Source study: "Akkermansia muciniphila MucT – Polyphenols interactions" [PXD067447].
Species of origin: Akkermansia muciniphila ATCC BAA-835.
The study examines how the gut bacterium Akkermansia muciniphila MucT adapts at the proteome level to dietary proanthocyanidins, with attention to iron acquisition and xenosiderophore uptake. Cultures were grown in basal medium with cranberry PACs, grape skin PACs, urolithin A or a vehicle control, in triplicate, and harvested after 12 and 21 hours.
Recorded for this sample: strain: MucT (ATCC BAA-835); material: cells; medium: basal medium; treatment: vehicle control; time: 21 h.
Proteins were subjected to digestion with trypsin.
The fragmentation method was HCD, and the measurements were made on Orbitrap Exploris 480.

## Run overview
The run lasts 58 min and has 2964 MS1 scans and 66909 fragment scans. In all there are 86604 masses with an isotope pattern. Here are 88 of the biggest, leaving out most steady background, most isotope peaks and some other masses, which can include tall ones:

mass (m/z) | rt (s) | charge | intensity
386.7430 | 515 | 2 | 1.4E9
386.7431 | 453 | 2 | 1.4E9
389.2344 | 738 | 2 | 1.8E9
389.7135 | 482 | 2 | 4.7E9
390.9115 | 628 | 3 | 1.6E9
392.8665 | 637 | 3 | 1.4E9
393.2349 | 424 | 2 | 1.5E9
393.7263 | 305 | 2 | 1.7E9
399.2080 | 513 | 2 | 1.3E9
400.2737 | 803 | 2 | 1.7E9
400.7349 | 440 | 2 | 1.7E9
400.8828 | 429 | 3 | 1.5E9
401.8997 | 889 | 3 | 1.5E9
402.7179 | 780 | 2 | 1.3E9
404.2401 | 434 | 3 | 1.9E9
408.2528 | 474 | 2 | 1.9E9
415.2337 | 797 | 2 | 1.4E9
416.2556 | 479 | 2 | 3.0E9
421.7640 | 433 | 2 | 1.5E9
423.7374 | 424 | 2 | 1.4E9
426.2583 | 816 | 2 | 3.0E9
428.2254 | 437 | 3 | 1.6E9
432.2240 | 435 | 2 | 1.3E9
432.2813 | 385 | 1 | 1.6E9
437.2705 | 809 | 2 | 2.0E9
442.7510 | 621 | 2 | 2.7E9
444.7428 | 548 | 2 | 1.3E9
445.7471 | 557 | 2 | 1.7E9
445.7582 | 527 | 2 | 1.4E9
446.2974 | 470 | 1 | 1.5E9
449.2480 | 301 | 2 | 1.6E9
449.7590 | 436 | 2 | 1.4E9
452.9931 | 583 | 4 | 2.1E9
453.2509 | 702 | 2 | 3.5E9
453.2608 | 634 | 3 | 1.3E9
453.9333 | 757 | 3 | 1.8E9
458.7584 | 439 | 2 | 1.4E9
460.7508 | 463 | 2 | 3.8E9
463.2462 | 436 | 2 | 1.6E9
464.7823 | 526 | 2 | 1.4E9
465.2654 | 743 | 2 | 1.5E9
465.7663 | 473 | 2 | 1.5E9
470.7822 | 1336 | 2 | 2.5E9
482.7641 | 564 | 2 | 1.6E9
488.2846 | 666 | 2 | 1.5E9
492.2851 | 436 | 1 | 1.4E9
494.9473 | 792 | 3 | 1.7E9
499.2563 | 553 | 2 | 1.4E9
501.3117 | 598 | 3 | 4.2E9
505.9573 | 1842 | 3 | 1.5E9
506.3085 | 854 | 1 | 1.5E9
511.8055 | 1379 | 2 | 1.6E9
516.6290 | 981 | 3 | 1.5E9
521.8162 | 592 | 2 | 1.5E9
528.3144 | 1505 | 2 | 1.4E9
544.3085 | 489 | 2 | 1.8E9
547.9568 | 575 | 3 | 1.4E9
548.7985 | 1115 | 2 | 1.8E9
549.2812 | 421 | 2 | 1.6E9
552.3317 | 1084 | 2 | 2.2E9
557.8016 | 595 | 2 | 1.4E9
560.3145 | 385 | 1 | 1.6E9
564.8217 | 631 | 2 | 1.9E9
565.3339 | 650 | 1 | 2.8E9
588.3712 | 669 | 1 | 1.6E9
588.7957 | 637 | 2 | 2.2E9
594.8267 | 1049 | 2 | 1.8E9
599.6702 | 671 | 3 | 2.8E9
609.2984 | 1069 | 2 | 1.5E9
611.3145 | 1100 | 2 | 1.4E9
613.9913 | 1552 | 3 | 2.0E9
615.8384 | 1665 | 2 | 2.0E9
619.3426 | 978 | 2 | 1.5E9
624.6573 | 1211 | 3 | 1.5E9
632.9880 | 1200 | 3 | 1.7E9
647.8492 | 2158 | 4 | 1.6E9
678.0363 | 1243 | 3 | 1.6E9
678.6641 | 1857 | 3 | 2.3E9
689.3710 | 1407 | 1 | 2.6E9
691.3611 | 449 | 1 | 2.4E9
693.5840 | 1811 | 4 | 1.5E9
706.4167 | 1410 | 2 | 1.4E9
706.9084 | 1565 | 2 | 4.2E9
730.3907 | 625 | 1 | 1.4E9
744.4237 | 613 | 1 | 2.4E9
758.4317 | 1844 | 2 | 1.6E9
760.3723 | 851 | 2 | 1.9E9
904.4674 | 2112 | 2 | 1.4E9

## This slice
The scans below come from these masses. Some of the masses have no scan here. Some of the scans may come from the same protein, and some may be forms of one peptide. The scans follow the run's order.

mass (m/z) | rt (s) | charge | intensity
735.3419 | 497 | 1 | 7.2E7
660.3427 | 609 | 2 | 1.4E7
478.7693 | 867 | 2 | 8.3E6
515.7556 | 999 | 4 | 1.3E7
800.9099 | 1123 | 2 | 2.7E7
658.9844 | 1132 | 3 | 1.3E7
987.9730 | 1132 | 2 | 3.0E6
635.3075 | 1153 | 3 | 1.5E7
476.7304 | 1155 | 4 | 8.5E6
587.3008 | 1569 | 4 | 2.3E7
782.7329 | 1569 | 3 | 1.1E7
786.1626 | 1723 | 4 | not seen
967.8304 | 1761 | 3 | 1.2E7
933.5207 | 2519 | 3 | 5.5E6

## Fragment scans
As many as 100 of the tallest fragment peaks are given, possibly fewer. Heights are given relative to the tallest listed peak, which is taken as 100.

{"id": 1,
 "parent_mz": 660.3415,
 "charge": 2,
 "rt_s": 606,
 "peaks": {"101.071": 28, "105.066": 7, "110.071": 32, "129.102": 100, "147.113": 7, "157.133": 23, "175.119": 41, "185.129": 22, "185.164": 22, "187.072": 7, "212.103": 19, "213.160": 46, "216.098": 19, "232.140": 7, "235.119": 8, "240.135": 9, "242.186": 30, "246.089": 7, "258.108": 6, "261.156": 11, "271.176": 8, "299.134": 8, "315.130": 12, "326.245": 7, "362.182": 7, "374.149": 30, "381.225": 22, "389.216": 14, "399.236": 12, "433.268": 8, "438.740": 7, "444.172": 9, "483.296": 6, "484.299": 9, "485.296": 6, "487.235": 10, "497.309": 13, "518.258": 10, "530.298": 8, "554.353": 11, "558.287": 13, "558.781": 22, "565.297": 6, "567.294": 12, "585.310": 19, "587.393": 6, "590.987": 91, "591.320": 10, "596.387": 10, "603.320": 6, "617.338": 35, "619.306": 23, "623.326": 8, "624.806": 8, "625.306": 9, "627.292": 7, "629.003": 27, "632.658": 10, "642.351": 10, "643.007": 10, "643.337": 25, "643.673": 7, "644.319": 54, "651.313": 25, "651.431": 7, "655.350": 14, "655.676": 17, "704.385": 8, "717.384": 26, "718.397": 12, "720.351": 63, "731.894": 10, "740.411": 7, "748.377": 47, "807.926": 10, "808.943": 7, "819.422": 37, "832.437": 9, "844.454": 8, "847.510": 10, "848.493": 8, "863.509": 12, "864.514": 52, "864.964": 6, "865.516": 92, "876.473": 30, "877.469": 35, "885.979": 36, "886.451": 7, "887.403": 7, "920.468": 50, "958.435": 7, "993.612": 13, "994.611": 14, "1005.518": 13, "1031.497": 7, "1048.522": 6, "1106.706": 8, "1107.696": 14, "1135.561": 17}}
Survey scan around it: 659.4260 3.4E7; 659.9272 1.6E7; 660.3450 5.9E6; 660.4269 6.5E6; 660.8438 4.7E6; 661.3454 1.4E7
Peak labels:
ion	m/z
imm. Q	101.071
y1-H2O	129.102
y1	147.113
a2	157.133
b2	185.129
y3	261.156
y5	389.216
y6	518.258
y7	619.306
y8	720.351
y9	819.422
y10	920.468
y11-NH3	1031.497
y11	1048.522
y12	1135.561
Interpretation: LASQTVTTEGAGGK, 0.99
Source protein: Nucleoid-associated protein Amuc_1227 (Amuc_1227, B2URG7)

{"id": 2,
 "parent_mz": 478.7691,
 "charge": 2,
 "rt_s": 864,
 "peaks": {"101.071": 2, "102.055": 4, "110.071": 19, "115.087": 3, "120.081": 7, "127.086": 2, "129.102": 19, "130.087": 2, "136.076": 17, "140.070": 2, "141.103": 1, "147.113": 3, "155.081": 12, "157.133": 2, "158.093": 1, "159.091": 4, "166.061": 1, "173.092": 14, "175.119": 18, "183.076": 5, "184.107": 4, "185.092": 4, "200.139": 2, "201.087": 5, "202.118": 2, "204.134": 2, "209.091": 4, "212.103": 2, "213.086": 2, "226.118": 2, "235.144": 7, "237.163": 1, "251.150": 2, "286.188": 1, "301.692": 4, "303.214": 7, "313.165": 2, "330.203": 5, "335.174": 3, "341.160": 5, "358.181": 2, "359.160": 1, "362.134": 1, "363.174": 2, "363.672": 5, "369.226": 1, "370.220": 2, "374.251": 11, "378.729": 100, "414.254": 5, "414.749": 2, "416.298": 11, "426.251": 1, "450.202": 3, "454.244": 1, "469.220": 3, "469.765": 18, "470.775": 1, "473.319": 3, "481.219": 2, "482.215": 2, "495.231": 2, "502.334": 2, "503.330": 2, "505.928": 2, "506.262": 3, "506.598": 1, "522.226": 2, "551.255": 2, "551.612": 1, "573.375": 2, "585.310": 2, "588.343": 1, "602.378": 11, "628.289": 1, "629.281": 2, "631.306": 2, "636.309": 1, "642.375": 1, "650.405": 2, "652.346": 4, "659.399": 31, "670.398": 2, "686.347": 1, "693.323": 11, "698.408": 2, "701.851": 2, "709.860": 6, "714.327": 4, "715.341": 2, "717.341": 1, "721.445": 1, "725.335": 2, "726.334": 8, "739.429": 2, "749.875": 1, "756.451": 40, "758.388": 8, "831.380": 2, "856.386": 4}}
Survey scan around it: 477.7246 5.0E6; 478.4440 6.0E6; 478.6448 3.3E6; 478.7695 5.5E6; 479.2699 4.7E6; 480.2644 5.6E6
Peak labels:
ion	m/z
a1	102.055
int. PG-CO	127.086
int. PG	155.081
y1-NH3	158.093
imm. W	159.091
a2	173.092
y1	175.119
b2-H2O	183.076
b2	201.087
int. APG	226.118
y2-NH3	286.188
y4^2	301.692
y2	303.214
y5^2	330.203
int. PGW	341.160
y6-NH3^2	370.220
y6^2	378.729
y3	416.298
int. PGWI	454.244
precursor-H2O^2	469.765
y4	602.378
b6-H2O	636.309
y5-NH3	642.375
y5	659.399
y6-NH3	739.429
y6	756.451
Interpretation: EAPGWIKR, 0.99
Source protein: Pseudouridine synthase (Amuc_1442, B2UKZ1)

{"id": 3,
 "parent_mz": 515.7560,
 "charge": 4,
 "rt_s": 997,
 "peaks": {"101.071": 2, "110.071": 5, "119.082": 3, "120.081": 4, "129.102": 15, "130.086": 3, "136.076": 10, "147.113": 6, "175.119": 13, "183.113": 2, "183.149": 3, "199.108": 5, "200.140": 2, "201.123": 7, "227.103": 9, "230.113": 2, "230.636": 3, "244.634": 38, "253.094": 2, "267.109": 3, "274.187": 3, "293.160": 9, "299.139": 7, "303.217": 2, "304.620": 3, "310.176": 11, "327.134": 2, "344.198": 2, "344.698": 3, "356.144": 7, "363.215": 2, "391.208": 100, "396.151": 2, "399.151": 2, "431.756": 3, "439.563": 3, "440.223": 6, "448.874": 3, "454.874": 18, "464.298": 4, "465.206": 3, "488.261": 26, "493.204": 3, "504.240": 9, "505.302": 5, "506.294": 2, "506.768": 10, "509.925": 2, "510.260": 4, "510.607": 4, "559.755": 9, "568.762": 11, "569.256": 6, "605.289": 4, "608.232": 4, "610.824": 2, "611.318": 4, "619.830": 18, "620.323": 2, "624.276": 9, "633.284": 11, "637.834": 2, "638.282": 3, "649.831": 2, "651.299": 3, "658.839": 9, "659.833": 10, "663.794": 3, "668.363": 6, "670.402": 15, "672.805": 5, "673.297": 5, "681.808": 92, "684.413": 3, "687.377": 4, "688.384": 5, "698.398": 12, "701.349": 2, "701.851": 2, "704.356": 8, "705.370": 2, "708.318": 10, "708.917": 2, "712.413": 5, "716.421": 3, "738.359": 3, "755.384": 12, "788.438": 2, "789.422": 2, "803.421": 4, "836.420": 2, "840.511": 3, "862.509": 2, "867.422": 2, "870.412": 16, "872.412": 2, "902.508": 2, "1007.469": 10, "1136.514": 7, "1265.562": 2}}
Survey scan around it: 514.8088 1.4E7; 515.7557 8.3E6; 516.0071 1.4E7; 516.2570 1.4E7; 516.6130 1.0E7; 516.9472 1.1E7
Peak labels:
ion	m/z
imm. H	110.071
imm. Y	136.076
y1	175.119
int. PE-CO	199.108
int. PE	227.103
b4^2	244.634
int. HD	253.094
int. EH	267.109
b5^2	293.160
y2	303.217
int. PEE	356.144
a3	363.215
b3	391.208
int. EEH	396.151
y11^3	454.874
b4	488.261
int. PEEH	493.204
y8^2	504.240
y9-H2O^2	559.755
y9^2	568.762
int. PEEHD	608.232
y10-H2O^2	624.276
y10^2	633.284
a6	670.402
y11-H2O^2	672.805
y11-NH3^2	673.297
y11^2	681.808
b6	698.398
y6	755.384
y7	870.412
y8	1007.469
y9	1136.514
y10	1265.562
Interpretation: RYAPPIPEEHDSYCVKR, 0.99
Source protein: Uncharacterized protein (Amuc_0283, B2UMR9)
Probably mixed in: RPPIFTKGPEDYK (3+), giving y1 147.113, y2 310.176, b4 464.298, y5 651.299, y6 708.318, b6 712.413, y7 836.420, b7 840.511

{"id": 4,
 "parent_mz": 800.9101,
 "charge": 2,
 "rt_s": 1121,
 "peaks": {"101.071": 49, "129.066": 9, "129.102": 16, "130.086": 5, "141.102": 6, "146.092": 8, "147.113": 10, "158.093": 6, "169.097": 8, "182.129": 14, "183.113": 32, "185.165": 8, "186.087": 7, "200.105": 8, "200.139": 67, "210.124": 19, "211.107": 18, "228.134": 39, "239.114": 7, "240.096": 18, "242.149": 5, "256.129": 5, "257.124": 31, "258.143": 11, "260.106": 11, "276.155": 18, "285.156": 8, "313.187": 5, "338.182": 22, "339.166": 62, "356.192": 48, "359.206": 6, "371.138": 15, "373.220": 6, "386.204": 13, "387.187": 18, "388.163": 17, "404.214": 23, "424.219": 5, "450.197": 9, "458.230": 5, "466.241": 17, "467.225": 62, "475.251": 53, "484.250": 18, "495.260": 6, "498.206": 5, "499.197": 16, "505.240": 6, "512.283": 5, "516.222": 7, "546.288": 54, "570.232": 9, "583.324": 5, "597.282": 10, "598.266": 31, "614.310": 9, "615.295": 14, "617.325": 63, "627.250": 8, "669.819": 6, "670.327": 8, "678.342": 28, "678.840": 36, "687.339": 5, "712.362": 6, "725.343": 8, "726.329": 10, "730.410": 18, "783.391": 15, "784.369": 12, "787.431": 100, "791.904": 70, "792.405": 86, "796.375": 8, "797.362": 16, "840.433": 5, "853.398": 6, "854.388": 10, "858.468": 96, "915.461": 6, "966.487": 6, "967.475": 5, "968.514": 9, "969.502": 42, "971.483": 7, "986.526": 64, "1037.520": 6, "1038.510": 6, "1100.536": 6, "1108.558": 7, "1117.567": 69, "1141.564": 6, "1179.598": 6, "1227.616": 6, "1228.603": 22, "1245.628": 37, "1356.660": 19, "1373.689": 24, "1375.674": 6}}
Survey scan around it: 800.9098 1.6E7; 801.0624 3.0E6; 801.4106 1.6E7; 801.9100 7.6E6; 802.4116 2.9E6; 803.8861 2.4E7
Peak labels:
ion	m/z
a1	101.071
int. AG	129.066
y1-H2O	129.102
y1-NH3	130.086
y1	147.113
int. QA	200.105
a2	200.139
b2-H2O	210.124
b2-NH3	211.107
b2	228.134
int. AGL	242.149
int. QQ	257.124
y2-H2O	258.143
int. QM	260.106
y2	276.155
int. AGLA	313.187
b3-H2O	338.182
b3-NH3	339.166
b3	356.192
y3-H2O	386.204
y3-NH3	387.187
int. QQM	388.163
y3	404.214
b4-H2O	466.241
b4-NH3	467.225
y4	475.251
b4	484.250
int. QQMQ	516.222
y5	546.288
b5-H2O	597.282
b5-NH3	598.266
y12-H2O^2	614.310
b5	615.295
y6	617.325
y13-H2O^2	678.342
y13-H2O^2 13C	678.840
y13^2	687.339
b6-H2O	725.343
b6-NH3	726.329
y7	730.410
y8	787.431
precursor-H2O^2	791.904
precursor-H2O^2 13C	792.405
b7-H2O	796.375
b7-NH3	797.362
b8-H2O	853.398
b8-NH3	854.388
y9	858.468
b9-H2O	966.487
b9-NH3	967.475
y10-H2O	968.514
y10-NH3	969.502
y10	986.526
b10-H2O	1037.520
b10-NH3	1038.510
y11-NH3	1100.536
b11-H2O	1108.558
y11	1117.567
b12-H2O	1179.598
y12-H2O	1227.616
y12-NH3	1228.603
y12	1245.628
y13-NH3	1356.660
y13	1373.689
Interpretation: QVQQMQAGLAAAQEK, 0.99
Source protein: Nucleoid-associated protein Amuc_1227 (Amuc_1227, B2URG7)

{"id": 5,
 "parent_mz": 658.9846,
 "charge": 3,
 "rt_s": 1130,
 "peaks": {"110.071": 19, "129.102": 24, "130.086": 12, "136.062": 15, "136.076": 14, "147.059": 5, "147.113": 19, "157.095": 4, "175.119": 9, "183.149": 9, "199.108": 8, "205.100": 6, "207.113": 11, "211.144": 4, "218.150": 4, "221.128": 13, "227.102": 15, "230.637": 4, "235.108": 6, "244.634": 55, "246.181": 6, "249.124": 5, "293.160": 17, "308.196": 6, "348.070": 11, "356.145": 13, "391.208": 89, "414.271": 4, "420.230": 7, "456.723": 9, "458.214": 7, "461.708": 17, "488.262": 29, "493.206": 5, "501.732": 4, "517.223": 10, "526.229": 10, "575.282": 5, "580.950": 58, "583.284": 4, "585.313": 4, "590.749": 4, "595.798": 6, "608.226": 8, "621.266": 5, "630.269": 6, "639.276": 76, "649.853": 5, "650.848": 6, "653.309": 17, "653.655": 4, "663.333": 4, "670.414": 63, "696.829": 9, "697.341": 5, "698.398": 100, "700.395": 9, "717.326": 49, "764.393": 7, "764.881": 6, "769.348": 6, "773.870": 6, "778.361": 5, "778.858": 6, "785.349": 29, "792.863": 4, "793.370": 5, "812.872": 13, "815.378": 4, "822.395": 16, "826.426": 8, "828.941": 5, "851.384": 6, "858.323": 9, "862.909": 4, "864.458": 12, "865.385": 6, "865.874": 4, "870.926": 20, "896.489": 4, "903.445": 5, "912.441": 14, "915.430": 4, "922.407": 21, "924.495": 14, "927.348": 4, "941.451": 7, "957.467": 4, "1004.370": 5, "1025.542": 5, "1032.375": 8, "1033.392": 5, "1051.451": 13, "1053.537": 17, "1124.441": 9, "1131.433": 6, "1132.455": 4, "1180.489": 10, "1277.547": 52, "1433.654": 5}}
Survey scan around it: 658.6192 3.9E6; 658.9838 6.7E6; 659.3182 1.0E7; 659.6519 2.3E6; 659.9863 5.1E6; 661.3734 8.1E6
Relative to scan 3, this peptide measures about 85.06 Da lighter. The peaks in common include scan 3's b3, b4, b4^2, b5^2 and b6. Shifted by that mass, divided by the ion's charge: scan 3's y7 to 785.349 (y6 here), y8 to 922.407 (y7 here), y8^2 to 461.708 (y7^2 here), y9 to 1051.451 (y8 here), y9^2 to 526.229 (y8^2 here).
Peak labels:
ion	m/z
imm. H	110.071
y1-H2O	129.102
y1-NH3	130.086
imm. Y	136.076
y1	147.113
int. PI-CO	183.149
int. PE-CO	199.108
int. YA-CO	207.113
int. PI	211.144
int. PE	227.102
int. YA	235.108
b4^2	244.634
y2	246.181
b5^2	293.160
int. PPI	308.196
int. PEE	356.145
b3	391.208
y3	420.230
y7^2	461.708
b4	488.262
int. PEEH	493.206
y8-H2O^2	517.223
y8^2	526.229
y4	583.284
b5	585.313
y9^2	590.749
b10^2	595.798
int. PEEHD	608.226
y10-H2O^2	630.269
y10^2	639.276
b11^2	653.309
int. PPIPEE	663.333
b12^2	696.829
b6	698.398
b13^2	778.361
b13^2 13C	778.858
y6	785.349
y13^2	792.863
y13^2 13C	793.370
b14^2	865.385
y7	922.407
b8	924.495
a9	1025.542
y8	1051.451
b9	1053.537
y9	1180.489
y10	1277.547
Interpretation: RYAPPIPEEHDSYC(+71.04)VK, 0.90
Source protein: Uncharacterized protein (Amuc_0283, B2UMR9)

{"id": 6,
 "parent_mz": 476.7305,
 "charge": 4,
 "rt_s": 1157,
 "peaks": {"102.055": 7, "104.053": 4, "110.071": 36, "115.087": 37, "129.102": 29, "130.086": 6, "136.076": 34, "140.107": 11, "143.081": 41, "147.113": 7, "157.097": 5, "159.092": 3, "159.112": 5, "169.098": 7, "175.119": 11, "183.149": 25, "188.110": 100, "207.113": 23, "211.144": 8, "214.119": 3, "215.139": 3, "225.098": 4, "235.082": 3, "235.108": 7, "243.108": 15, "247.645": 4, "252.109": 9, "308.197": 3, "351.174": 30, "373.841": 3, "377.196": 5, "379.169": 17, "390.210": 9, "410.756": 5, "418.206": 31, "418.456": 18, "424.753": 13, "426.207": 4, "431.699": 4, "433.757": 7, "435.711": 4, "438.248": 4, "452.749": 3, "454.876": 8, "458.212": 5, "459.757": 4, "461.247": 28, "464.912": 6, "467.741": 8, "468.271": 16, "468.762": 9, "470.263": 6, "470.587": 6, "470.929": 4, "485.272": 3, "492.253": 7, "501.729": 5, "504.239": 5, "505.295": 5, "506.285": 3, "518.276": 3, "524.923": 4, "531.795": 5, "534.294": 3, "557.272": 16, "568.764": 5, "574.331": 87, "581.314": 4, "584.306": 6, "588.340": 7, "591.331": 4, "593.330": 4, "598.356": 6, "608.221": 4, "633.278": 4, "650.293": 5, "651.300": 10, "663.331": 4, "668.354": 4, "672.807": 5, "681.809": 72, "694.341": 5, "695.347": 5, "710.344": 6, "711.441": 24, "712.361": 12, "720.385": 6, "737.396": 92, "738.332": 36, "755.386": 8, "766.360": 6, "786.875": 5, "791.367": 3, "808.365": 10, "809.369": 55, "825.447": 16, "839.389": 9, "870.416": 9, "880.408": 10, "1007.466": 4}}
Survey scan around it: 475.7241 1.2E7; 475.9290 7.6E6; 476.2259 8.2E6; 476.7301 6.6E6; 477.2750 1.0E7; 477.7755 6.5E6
Relative to scan 3, this peptide measures about 156.10 Da lighter. The peaks in common include that scan's y6, y7, y8, y8^2, y9^2, y10^2, y11^2 and y11^3. Moved by the same mass: that scan's b3 to 235.108 (b2 here).
Peak labels:
ion	m/z
imm. E	102.055
imm. H	110.071
imm. Y	136.076
y1	175.119
a2	207.113
b2	235.108
int. PPI	308.197
y14^4	418.206
y14^4 13C	418.456
y7^2	435.711
y11^3	454.876
y8^2	504.239
y4	505.295
y13^3	524.923
int. PPIPE	534.294
y14^3	557.272
y9^2	568.764
y10^2	633.278
int. PPIPEE	663.331
y5	668.354
y11-H2O^2	672.807
y11^2	681.809
y6	755.386
y13^2	786.875
y7	870.416
y8	1007.466
Interpretation: YAPPIPEEHDSYCVKR, 0.99
Source protein: Uncharacterized protein (Amuc_0283, B2UMR9)
Probably mixed in: KLQDILHS (2+), giving y2 243.108, b4 485.272, y5 584.306, b5 598.356, b6 711.441, y6 712.361, y7 825.447

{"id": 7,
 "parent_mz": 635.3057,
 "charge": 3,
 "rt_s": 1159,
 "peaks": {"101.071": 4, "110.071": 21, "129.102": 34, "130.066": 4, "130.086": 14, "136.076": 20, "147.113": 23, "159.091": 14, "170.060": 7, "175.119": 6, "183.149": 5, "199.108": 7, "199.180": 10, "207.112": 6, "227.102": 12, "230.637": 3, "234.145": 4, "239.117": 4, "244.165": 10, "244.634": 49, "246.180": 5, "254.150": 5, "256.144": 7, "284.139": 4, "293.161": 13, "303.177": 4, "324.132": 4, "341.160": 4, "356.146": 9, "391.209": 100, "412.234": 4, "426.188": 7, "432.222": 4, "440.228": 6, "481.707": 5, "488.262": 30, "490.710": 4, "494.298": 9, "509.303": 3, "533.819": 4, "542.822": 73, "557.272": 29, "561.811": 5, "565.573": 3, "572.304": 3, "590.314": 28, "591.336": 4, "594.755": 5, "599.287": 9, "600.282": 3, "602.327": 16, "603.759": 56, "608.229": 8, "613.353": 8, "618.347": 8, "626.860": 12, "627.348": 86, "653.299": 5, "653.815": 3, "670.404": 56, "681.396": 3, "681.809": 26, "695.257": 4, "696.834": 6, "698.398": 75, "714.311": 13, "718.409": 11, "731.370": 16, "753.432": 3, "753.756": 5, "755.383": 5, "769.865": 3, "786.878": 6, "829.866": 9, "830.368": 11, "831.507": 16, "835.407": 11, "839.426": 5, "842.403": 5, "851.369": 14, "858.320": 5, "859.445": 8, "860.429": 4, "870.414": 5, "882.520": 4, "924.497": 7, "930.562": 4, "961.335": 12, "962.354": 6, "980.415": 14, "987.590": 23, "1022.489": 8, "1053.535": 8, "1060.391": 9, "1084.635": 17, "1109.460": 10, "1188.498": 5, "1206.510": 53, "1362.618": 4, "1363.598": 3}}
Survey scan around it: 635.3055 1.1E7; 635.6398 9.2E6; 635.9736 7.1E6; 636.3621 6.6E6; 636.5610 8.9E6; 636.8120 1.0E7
Against scan 5, the neutral mass is about 71.04 Da lighter. Shared peaks include scan 5's b4^2, b5^2, b6, b8, b9, b12^2, y1 and y2. Shifted by that mass, divided by the ion's charge: scan 5's b14^2 to 829.866, y6 to 714.311, y7 to 851.369, y7^2 to 426.188, y8 to 980.415.
Peak labels:
ion	m/z
imm. H	110.071
y1-H2O	129.102
y1-NH3	130.086
imm. Y	136.076
y1	147.113
int. PE-CO	199.108
int. PE	227.102
b4^2	244.634
y2	246.180
b5^2	293.161
int. PEE	356.146
b3	391.209
y7^2	426.188
y8-H2O^2	481.707
b4	488.262
y8^2	490.710
y10-H2O^2	594.755
y5	599.287
y10^2	603.759
int. PEEHD	608.229
a6	670.404
b12^2	696.834
b6	698.398
y6	714.311
b14^2	829.866
b14^2 13C	830.368
y7	851.369
b8	924.497
y8	980.415
b9	1053.535
y9	1109.460
y10-H2O	1188.498
y10	1206.510
Interpretation: RYAPPIPEEHDSYCVK, 0.99
Source protein: Uncharacterized protein (Amuc_0283, B2UMR9)
Probably mixed in: WPGVIKPGTTSK (2+), giving y2 234.145, b2 284.139, b3 341.160, b4 440.228, y6 590.314, y7 718.409, y9 930.562, y10 987.590, y11 1084.635

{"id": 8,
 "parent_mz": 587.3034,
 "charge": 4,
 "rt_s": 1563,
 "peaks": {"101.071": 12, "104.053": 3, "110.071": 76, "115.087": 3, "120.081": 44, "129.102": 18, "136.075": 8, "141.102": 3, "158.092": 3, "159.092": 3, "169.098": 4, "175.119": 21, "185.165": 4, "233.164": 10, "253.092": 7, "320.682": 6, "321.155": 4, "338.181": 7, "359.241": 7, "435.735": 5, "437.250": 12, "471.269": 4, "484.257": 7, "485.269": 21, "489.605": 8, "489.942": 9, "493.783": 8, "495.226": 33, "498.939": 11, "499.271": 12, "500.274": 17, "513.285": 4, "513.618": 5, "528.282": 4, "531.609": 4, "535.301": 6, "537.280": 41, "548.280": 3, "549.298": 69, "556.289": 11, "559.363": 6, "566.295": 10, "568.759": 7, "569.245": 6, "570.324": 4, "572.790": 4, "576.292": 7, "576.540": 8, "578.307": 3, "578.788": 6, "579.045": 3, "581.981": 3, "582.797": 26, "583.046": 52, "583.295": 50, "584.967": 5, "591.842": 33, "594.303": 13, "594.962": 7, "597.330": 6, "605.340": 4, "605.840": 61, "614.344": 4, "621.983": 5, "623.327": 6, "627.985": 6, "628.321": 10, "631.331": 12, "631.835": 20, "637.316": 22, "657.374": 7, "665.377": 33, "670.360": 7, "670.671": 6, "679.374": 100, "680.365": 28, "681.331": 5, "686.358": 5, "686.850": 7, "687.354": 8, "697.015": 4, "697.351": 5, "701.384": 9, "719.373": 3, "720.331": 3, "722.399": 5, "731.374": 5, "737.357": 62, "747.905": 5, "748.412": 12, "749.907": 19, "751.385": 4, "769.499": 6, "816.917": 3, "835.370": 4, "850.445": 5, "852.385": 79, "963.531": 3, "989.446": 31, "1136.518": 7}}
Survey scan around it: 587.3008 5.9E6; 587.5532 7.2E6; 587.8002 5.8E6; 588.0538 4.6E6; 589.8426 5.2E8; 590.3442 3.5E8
Peak labels:
ion	m/z
imm. Q	101.071
imm. M	104.053
imm. H	110.071
imm. F	120.081
imm. Y	136.075
y1-NH3	158.092
y1	175.119
int. HD	253.092
b5^2	320.682
y2-NH3	321.155
y2	338.181
b7^2	435.735
y3	437.250
b8^2	485.269
y8^2	495.226
b12^3	498.939
b12^3 13C	499.271
b13^3	537.280
y4-H2O	548.280
b9^2	549.298
b14^3	556.289
y4	566.295
y9^2	568.759
precursor-H2O^4	582.797
precursor-NH3^4	583.046
precursor-NH3^4 13C	583.295
b15^3	594.303
b10-NH3^2	597.330
b10^2	605.840
b5-NH3	623.327
b16^3	637.316
b11^2	679.374
y17^3	697.015
y17^3 13C	697.351
y6-NH3	720.331
b6-NH3	722.399
y6	737.357
b12^2	747.905
y7	852.385
y8	989.446
y9	1136.518
Interpretation: RTPERVMVQIFHDGNEVYR, 0.99
Source protein: Uncharacterized protein (Amuc_0283, B2UMR9)

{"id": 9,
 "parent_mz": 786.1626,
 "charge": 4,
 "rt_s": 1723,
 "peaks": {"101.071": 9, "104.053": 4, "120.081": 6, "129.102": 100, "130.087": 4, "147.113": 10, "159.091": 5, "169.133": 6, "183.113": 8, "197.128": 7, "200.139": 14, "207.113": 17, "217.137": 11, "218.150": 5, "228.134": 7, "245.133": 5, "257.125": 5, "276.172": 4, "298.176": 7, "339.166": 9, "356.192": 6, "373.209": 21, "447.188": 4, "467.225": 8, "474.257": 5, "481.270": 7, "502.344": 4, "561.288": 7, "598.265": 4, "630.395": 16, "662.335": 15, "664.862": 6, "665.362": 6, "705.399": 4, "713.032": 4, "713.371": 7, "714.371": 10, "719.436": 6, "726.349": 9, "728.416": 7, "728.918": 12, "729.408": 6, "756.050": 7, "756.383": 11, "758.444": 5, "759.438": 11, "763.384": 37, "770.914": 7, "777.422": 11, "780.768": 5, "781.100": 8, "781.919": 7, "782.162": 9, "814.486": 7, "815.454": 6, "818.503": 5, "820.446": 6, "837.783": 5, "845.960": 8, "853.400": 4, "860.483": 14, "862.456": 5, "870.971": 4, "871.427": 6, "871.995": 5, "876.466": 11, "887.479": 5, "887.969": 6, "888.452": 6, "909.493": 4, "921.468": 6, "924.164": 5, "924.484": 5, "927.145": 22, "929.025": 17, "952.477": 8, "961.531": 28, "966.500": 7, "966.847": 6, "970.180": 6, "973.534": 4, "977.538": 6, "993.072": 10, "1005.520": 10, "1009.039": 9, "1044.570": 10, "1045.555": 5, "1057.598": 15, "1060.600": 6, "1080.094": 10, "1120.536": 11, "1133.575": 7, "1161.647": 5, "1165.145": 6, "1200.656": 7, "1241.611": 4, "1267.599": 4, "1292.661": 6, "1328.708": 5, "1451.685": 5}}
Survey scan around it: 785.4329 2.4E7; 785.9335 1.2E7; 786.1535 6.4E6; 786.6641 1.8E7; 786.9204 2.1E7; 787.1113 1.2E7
Peak labels:
ion	m/z
imm. Q	101.071
imm. M	104.053
y1-H2O	129.102
y1-NH3	130.087
y1	147.113
a2	183.113
int. QAG	257.125
b3	339.166
int. VQQ	356.192
b4	467.225
y10^2	481.270
y7	630.395
y8	759.438
y9	860.483
y18^2	909.493
y10	961.531
y19^2	973.534
y20^2	1009.039
y21^2	1044.570
y11	1060.600
y22^2	1080.094
y12	1161.647
y24^2	1165.145
y25^2	1200.656
Interpretation: (-17.03)-QVQQM(+15.99)QAGLAAAQEKLASQTVTTEGAGGKLK, 0.99
Source protein: Nucleoid-associated protein Amuc_1227 (Amuc_1227, B2URG7)
Probably mixed in: SFKPVTPSNRYKVWPSFDEITTSTPEK (4+), giving y3 373.209, y4 474.257, y5 561.288, y6 662.335, y7 763.384, y8 876.466, y10 1120.536, y11 1267.599, y13 1451.685

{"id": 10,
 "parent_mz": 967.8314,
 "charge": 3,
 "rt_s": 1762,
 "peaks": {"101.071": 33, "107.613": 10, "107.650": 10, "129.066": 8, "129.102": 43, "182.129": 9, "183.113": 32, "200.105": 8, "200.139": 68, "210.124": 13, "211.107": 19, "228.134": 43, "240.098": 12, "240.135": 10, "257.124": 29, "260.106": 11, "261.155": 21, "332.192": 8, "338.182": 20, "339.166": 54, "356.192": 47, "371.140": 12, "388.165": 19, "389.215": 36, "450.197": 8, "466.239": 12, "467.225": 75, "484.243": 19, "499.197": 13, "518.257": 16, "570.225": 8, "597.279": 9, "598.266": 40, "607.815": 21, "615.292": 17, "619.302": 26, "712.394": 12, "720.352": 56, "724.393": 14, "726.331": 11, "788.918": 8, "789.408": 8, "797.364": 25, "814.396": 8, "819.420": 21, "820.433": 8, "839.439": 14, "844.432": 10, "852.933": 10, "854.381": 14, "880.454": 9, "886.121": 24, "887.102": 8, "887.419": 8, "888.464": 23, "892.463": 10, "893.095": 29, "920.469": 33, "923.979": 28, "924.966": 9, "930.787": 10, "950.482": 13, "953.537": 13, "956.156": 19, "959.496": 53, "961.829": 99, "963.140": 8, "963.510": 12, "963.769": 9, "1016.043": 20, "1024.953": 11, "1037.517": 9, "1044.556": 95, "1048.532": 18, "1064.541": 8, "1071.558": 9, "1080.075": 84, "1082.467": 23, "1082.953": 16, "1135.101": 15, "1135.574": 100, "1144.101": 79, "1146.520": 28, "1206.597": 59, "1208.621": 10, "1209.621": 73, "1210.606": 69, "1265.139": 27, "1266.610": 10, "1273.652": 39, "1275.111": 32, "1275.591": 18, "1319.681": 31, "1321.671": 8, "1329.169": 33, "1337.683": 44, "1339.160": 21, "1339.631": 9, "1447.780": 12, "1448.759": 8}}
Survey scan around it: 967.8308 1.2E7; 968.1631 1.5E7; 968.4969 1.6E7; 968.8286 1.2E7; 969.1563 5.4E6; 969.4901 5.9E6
Compared with scan 4, this peptide measures about 1300.67 Da heavier. Shared peaks include that scan's b2, b3, b4 and b5. Shifted by that mass, divided by the ion's charge: that scan's y1 to 1447.780 (y15 here), y13^2 to 1337.683 (y27^2 here).
Peak labels:
ion	m/z
a1	101.071
int. AG	129.066
y1-H2O	129.102
int. QA	200.105
a2	200.139
b2-H2O	210.124
b2-NH3	211.107
b2	228.134
int. QQ	257.124
int. QM	260.106
y3	261.155
y4	332.192
b3-H2O	338.182
b3-NH3	339.166
b3	356.192
int. QQM	388.165
y5	389.215
b4-H2O	466.239
b4-NH3	467.225
b4	484.243
y6	518.257
b5-H2O	597.279
b5-NH3	598.266
b5	615.292
y7	619.302
y8	720.352
y15^2	724.393
b6-NH3	726.331
y16^2	788.918
b7-NH3	797.364
b7	814.396
y9	819.420
b16-H2O^2	839.439
y17-NH3^2	844.432
y17^2	852.933
b8-NH3	854.381
y18^2	888.464
y10	920.469
y19^2	923.979
y20-H2O^2	950.482
y20^2	959.496
precursor-H2O^3	961.829
y21^2	1016.043
b10-H2O	1037.517
y22^2	1044.556
y11	1048.532
y23-NH3^2	1071.558
y23^2	1080.075
y24-H2O^2	1135.101
y12	1135.574
y24^2	1144.101
y13	1206.597
y25^2	1209.621
y26-NH3^2	1265.139
y26^2	1273.652
y14	1319.681
y27-NH3^2	1329.169
y27^2	1337.683
y15	1447.780
Interpretation: QVQQMQAGLAAAQEKLASQTVTTEGAGGK, 0.99
Source protein: Nucleoid-associated protein Amuc_1227 (Amuc_1227, B2URG7)

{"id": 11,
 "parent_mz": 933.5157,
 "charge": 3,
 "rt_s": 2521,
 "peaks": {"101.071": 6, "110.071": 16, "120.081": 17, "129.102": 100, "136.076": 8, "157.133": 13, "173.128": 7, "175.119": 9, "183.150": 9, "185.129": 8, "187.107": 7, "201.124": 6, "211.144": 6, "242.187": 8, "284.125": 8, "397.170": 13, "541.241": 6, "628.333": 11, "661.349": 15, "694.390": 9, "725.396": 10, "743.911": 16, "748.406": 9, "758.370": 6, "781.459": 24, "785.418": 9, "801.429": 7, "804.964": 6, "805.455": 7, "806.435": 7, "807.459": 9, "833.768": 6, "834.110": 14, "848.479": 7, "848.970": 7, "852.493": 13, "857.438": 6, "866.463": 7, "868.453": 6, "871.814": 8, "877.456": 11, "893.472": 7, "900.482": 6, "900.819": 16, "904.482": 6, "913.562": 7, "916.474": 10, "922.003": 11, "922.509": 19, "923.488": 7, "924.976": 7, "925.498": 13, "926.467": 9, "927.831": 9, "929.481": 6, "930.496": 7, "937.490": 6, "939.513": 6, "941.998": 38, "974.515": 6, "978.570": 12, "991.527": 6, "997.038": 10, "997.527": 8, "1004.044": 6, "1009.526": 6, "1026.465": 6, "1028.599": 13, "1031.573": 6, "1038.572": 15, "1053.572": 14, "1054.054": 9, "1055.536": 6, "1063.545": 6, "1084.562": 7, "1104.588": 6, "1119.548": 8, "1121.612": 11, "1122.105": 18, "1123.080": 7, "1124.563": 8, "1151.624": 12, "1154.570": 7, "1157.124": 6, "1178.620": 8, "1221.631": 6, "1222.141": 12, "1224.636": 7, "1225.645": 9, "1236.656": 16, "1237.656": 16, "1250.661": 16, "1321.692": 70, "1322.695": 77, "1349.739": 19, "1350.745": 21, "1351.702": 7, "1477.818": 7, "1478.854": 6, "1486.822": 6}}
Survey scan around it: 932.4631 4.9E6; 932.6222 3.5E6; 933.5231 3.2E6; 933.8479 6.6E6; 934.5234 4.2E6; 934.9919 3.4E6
Peak labels:
ion	m/z
imm. H	110.071
y2-H2O	185.129
b2	187.107
int. PGE	284.125
int. PGEWA	541.241
y12^2	661.349
b7	694.390
y13^2	725.396
y7	781.459
y8	852.493
y25^3	900.482
y25^3 13C	900.819
b9-H2O	904.482
b9	922.509
precursor-NH3^3	927.831
y17-NH3^2	930.496
b10-H2O	991.527
b10	1009.526
y9	1038.572
b11-H2O	1104.588
y20^2	1121.612
y20^2 13C	1122.105
y11	1224.636
y11 13C	1225.645
b12	1236.656
b12 13C	1237.656
y12	1321.692
y12 13C	1322.695
b13	1349.739
b13 13C	1350.745
b14	1477.818
Interpretation: VSIGSLHLDSLNLKPGEWAPIRPDAL, 0.99
Source protein: Pseudouridine synthase (Amuc_1442, B2UKZ1)

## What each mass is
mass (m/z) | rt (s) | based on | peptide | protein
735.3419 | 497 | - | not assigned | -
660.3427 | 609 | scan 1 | LASQTVTTEGAGGK | Amuc_1227
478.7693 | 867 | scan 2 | EAPGWIKR | Pseudouridine synthase (B2UKZ1)
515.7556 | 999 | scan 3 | RYAPPIPEEHDSYCVKR | Uncharacterized protein (B2UMR9)
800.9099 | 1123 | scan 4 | QVQQMQAGLAAAQEK | Amuc_1227
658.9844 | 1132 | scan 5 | RYAPPIPEEHDSYC(+71.04)VK | Uncharacterized protein (B2UMR9)
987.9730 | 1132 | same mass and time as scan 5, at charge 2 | RYAPPIPEEHDSYC(+71.04)VK | Uncharacterized protein (B2UMR9)
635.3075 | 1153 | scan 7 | RYAPPIPEEHDSYCVK | Uncharacterized protein (B2UMR9)
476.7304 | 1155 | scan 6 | YAPPIPEEHDSYCVKR | Uncharacterized protein (B2UMR9)
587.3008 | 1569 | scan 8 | RTPERVMVQIFHDGNEVYR | Uncharacterized protein (B2UMR9)
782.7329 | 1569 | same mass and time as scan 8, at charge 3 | RTPERVMVQIFHDGNEVYR | Uncharacterized protein (B2UMR9)
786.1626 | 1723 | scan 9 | (-17.03)-QVQQM(+15.99)QAGLAAAQEKLASQTVTTEGAGGKLK | Amuc_1227
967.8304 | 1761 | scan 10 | QVQQMQAGLAAAQEKLASQTVTTEGAGGK | Amuc_1227
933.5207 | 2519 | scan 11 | VSIGSLHLDSLNLKPGEWAPIRPDAL | Pseudouridine synthase (B2UKZ1)

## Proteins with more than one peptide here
- Scans 1, 4, 9 and 10: 4 peptides of Nucleoid-associated protein Amuc_1227 (Amuc_1227, B2URG7). These scans cover residues 9-39 of its 104 residues.
- Scans 2 and 11: 2 peptides of Pseudouridine synthase (Amuc_1442, B2UKZ1). These scans cover residues 17-24 and 205-230 of its 230 residues.
- Scans 3, 5, 6, 7 and 8: 4 peptides of Uncharacterized protein (Amuc_0283, B2UMR9). These scans cover residues 44-78 of its 87 residues.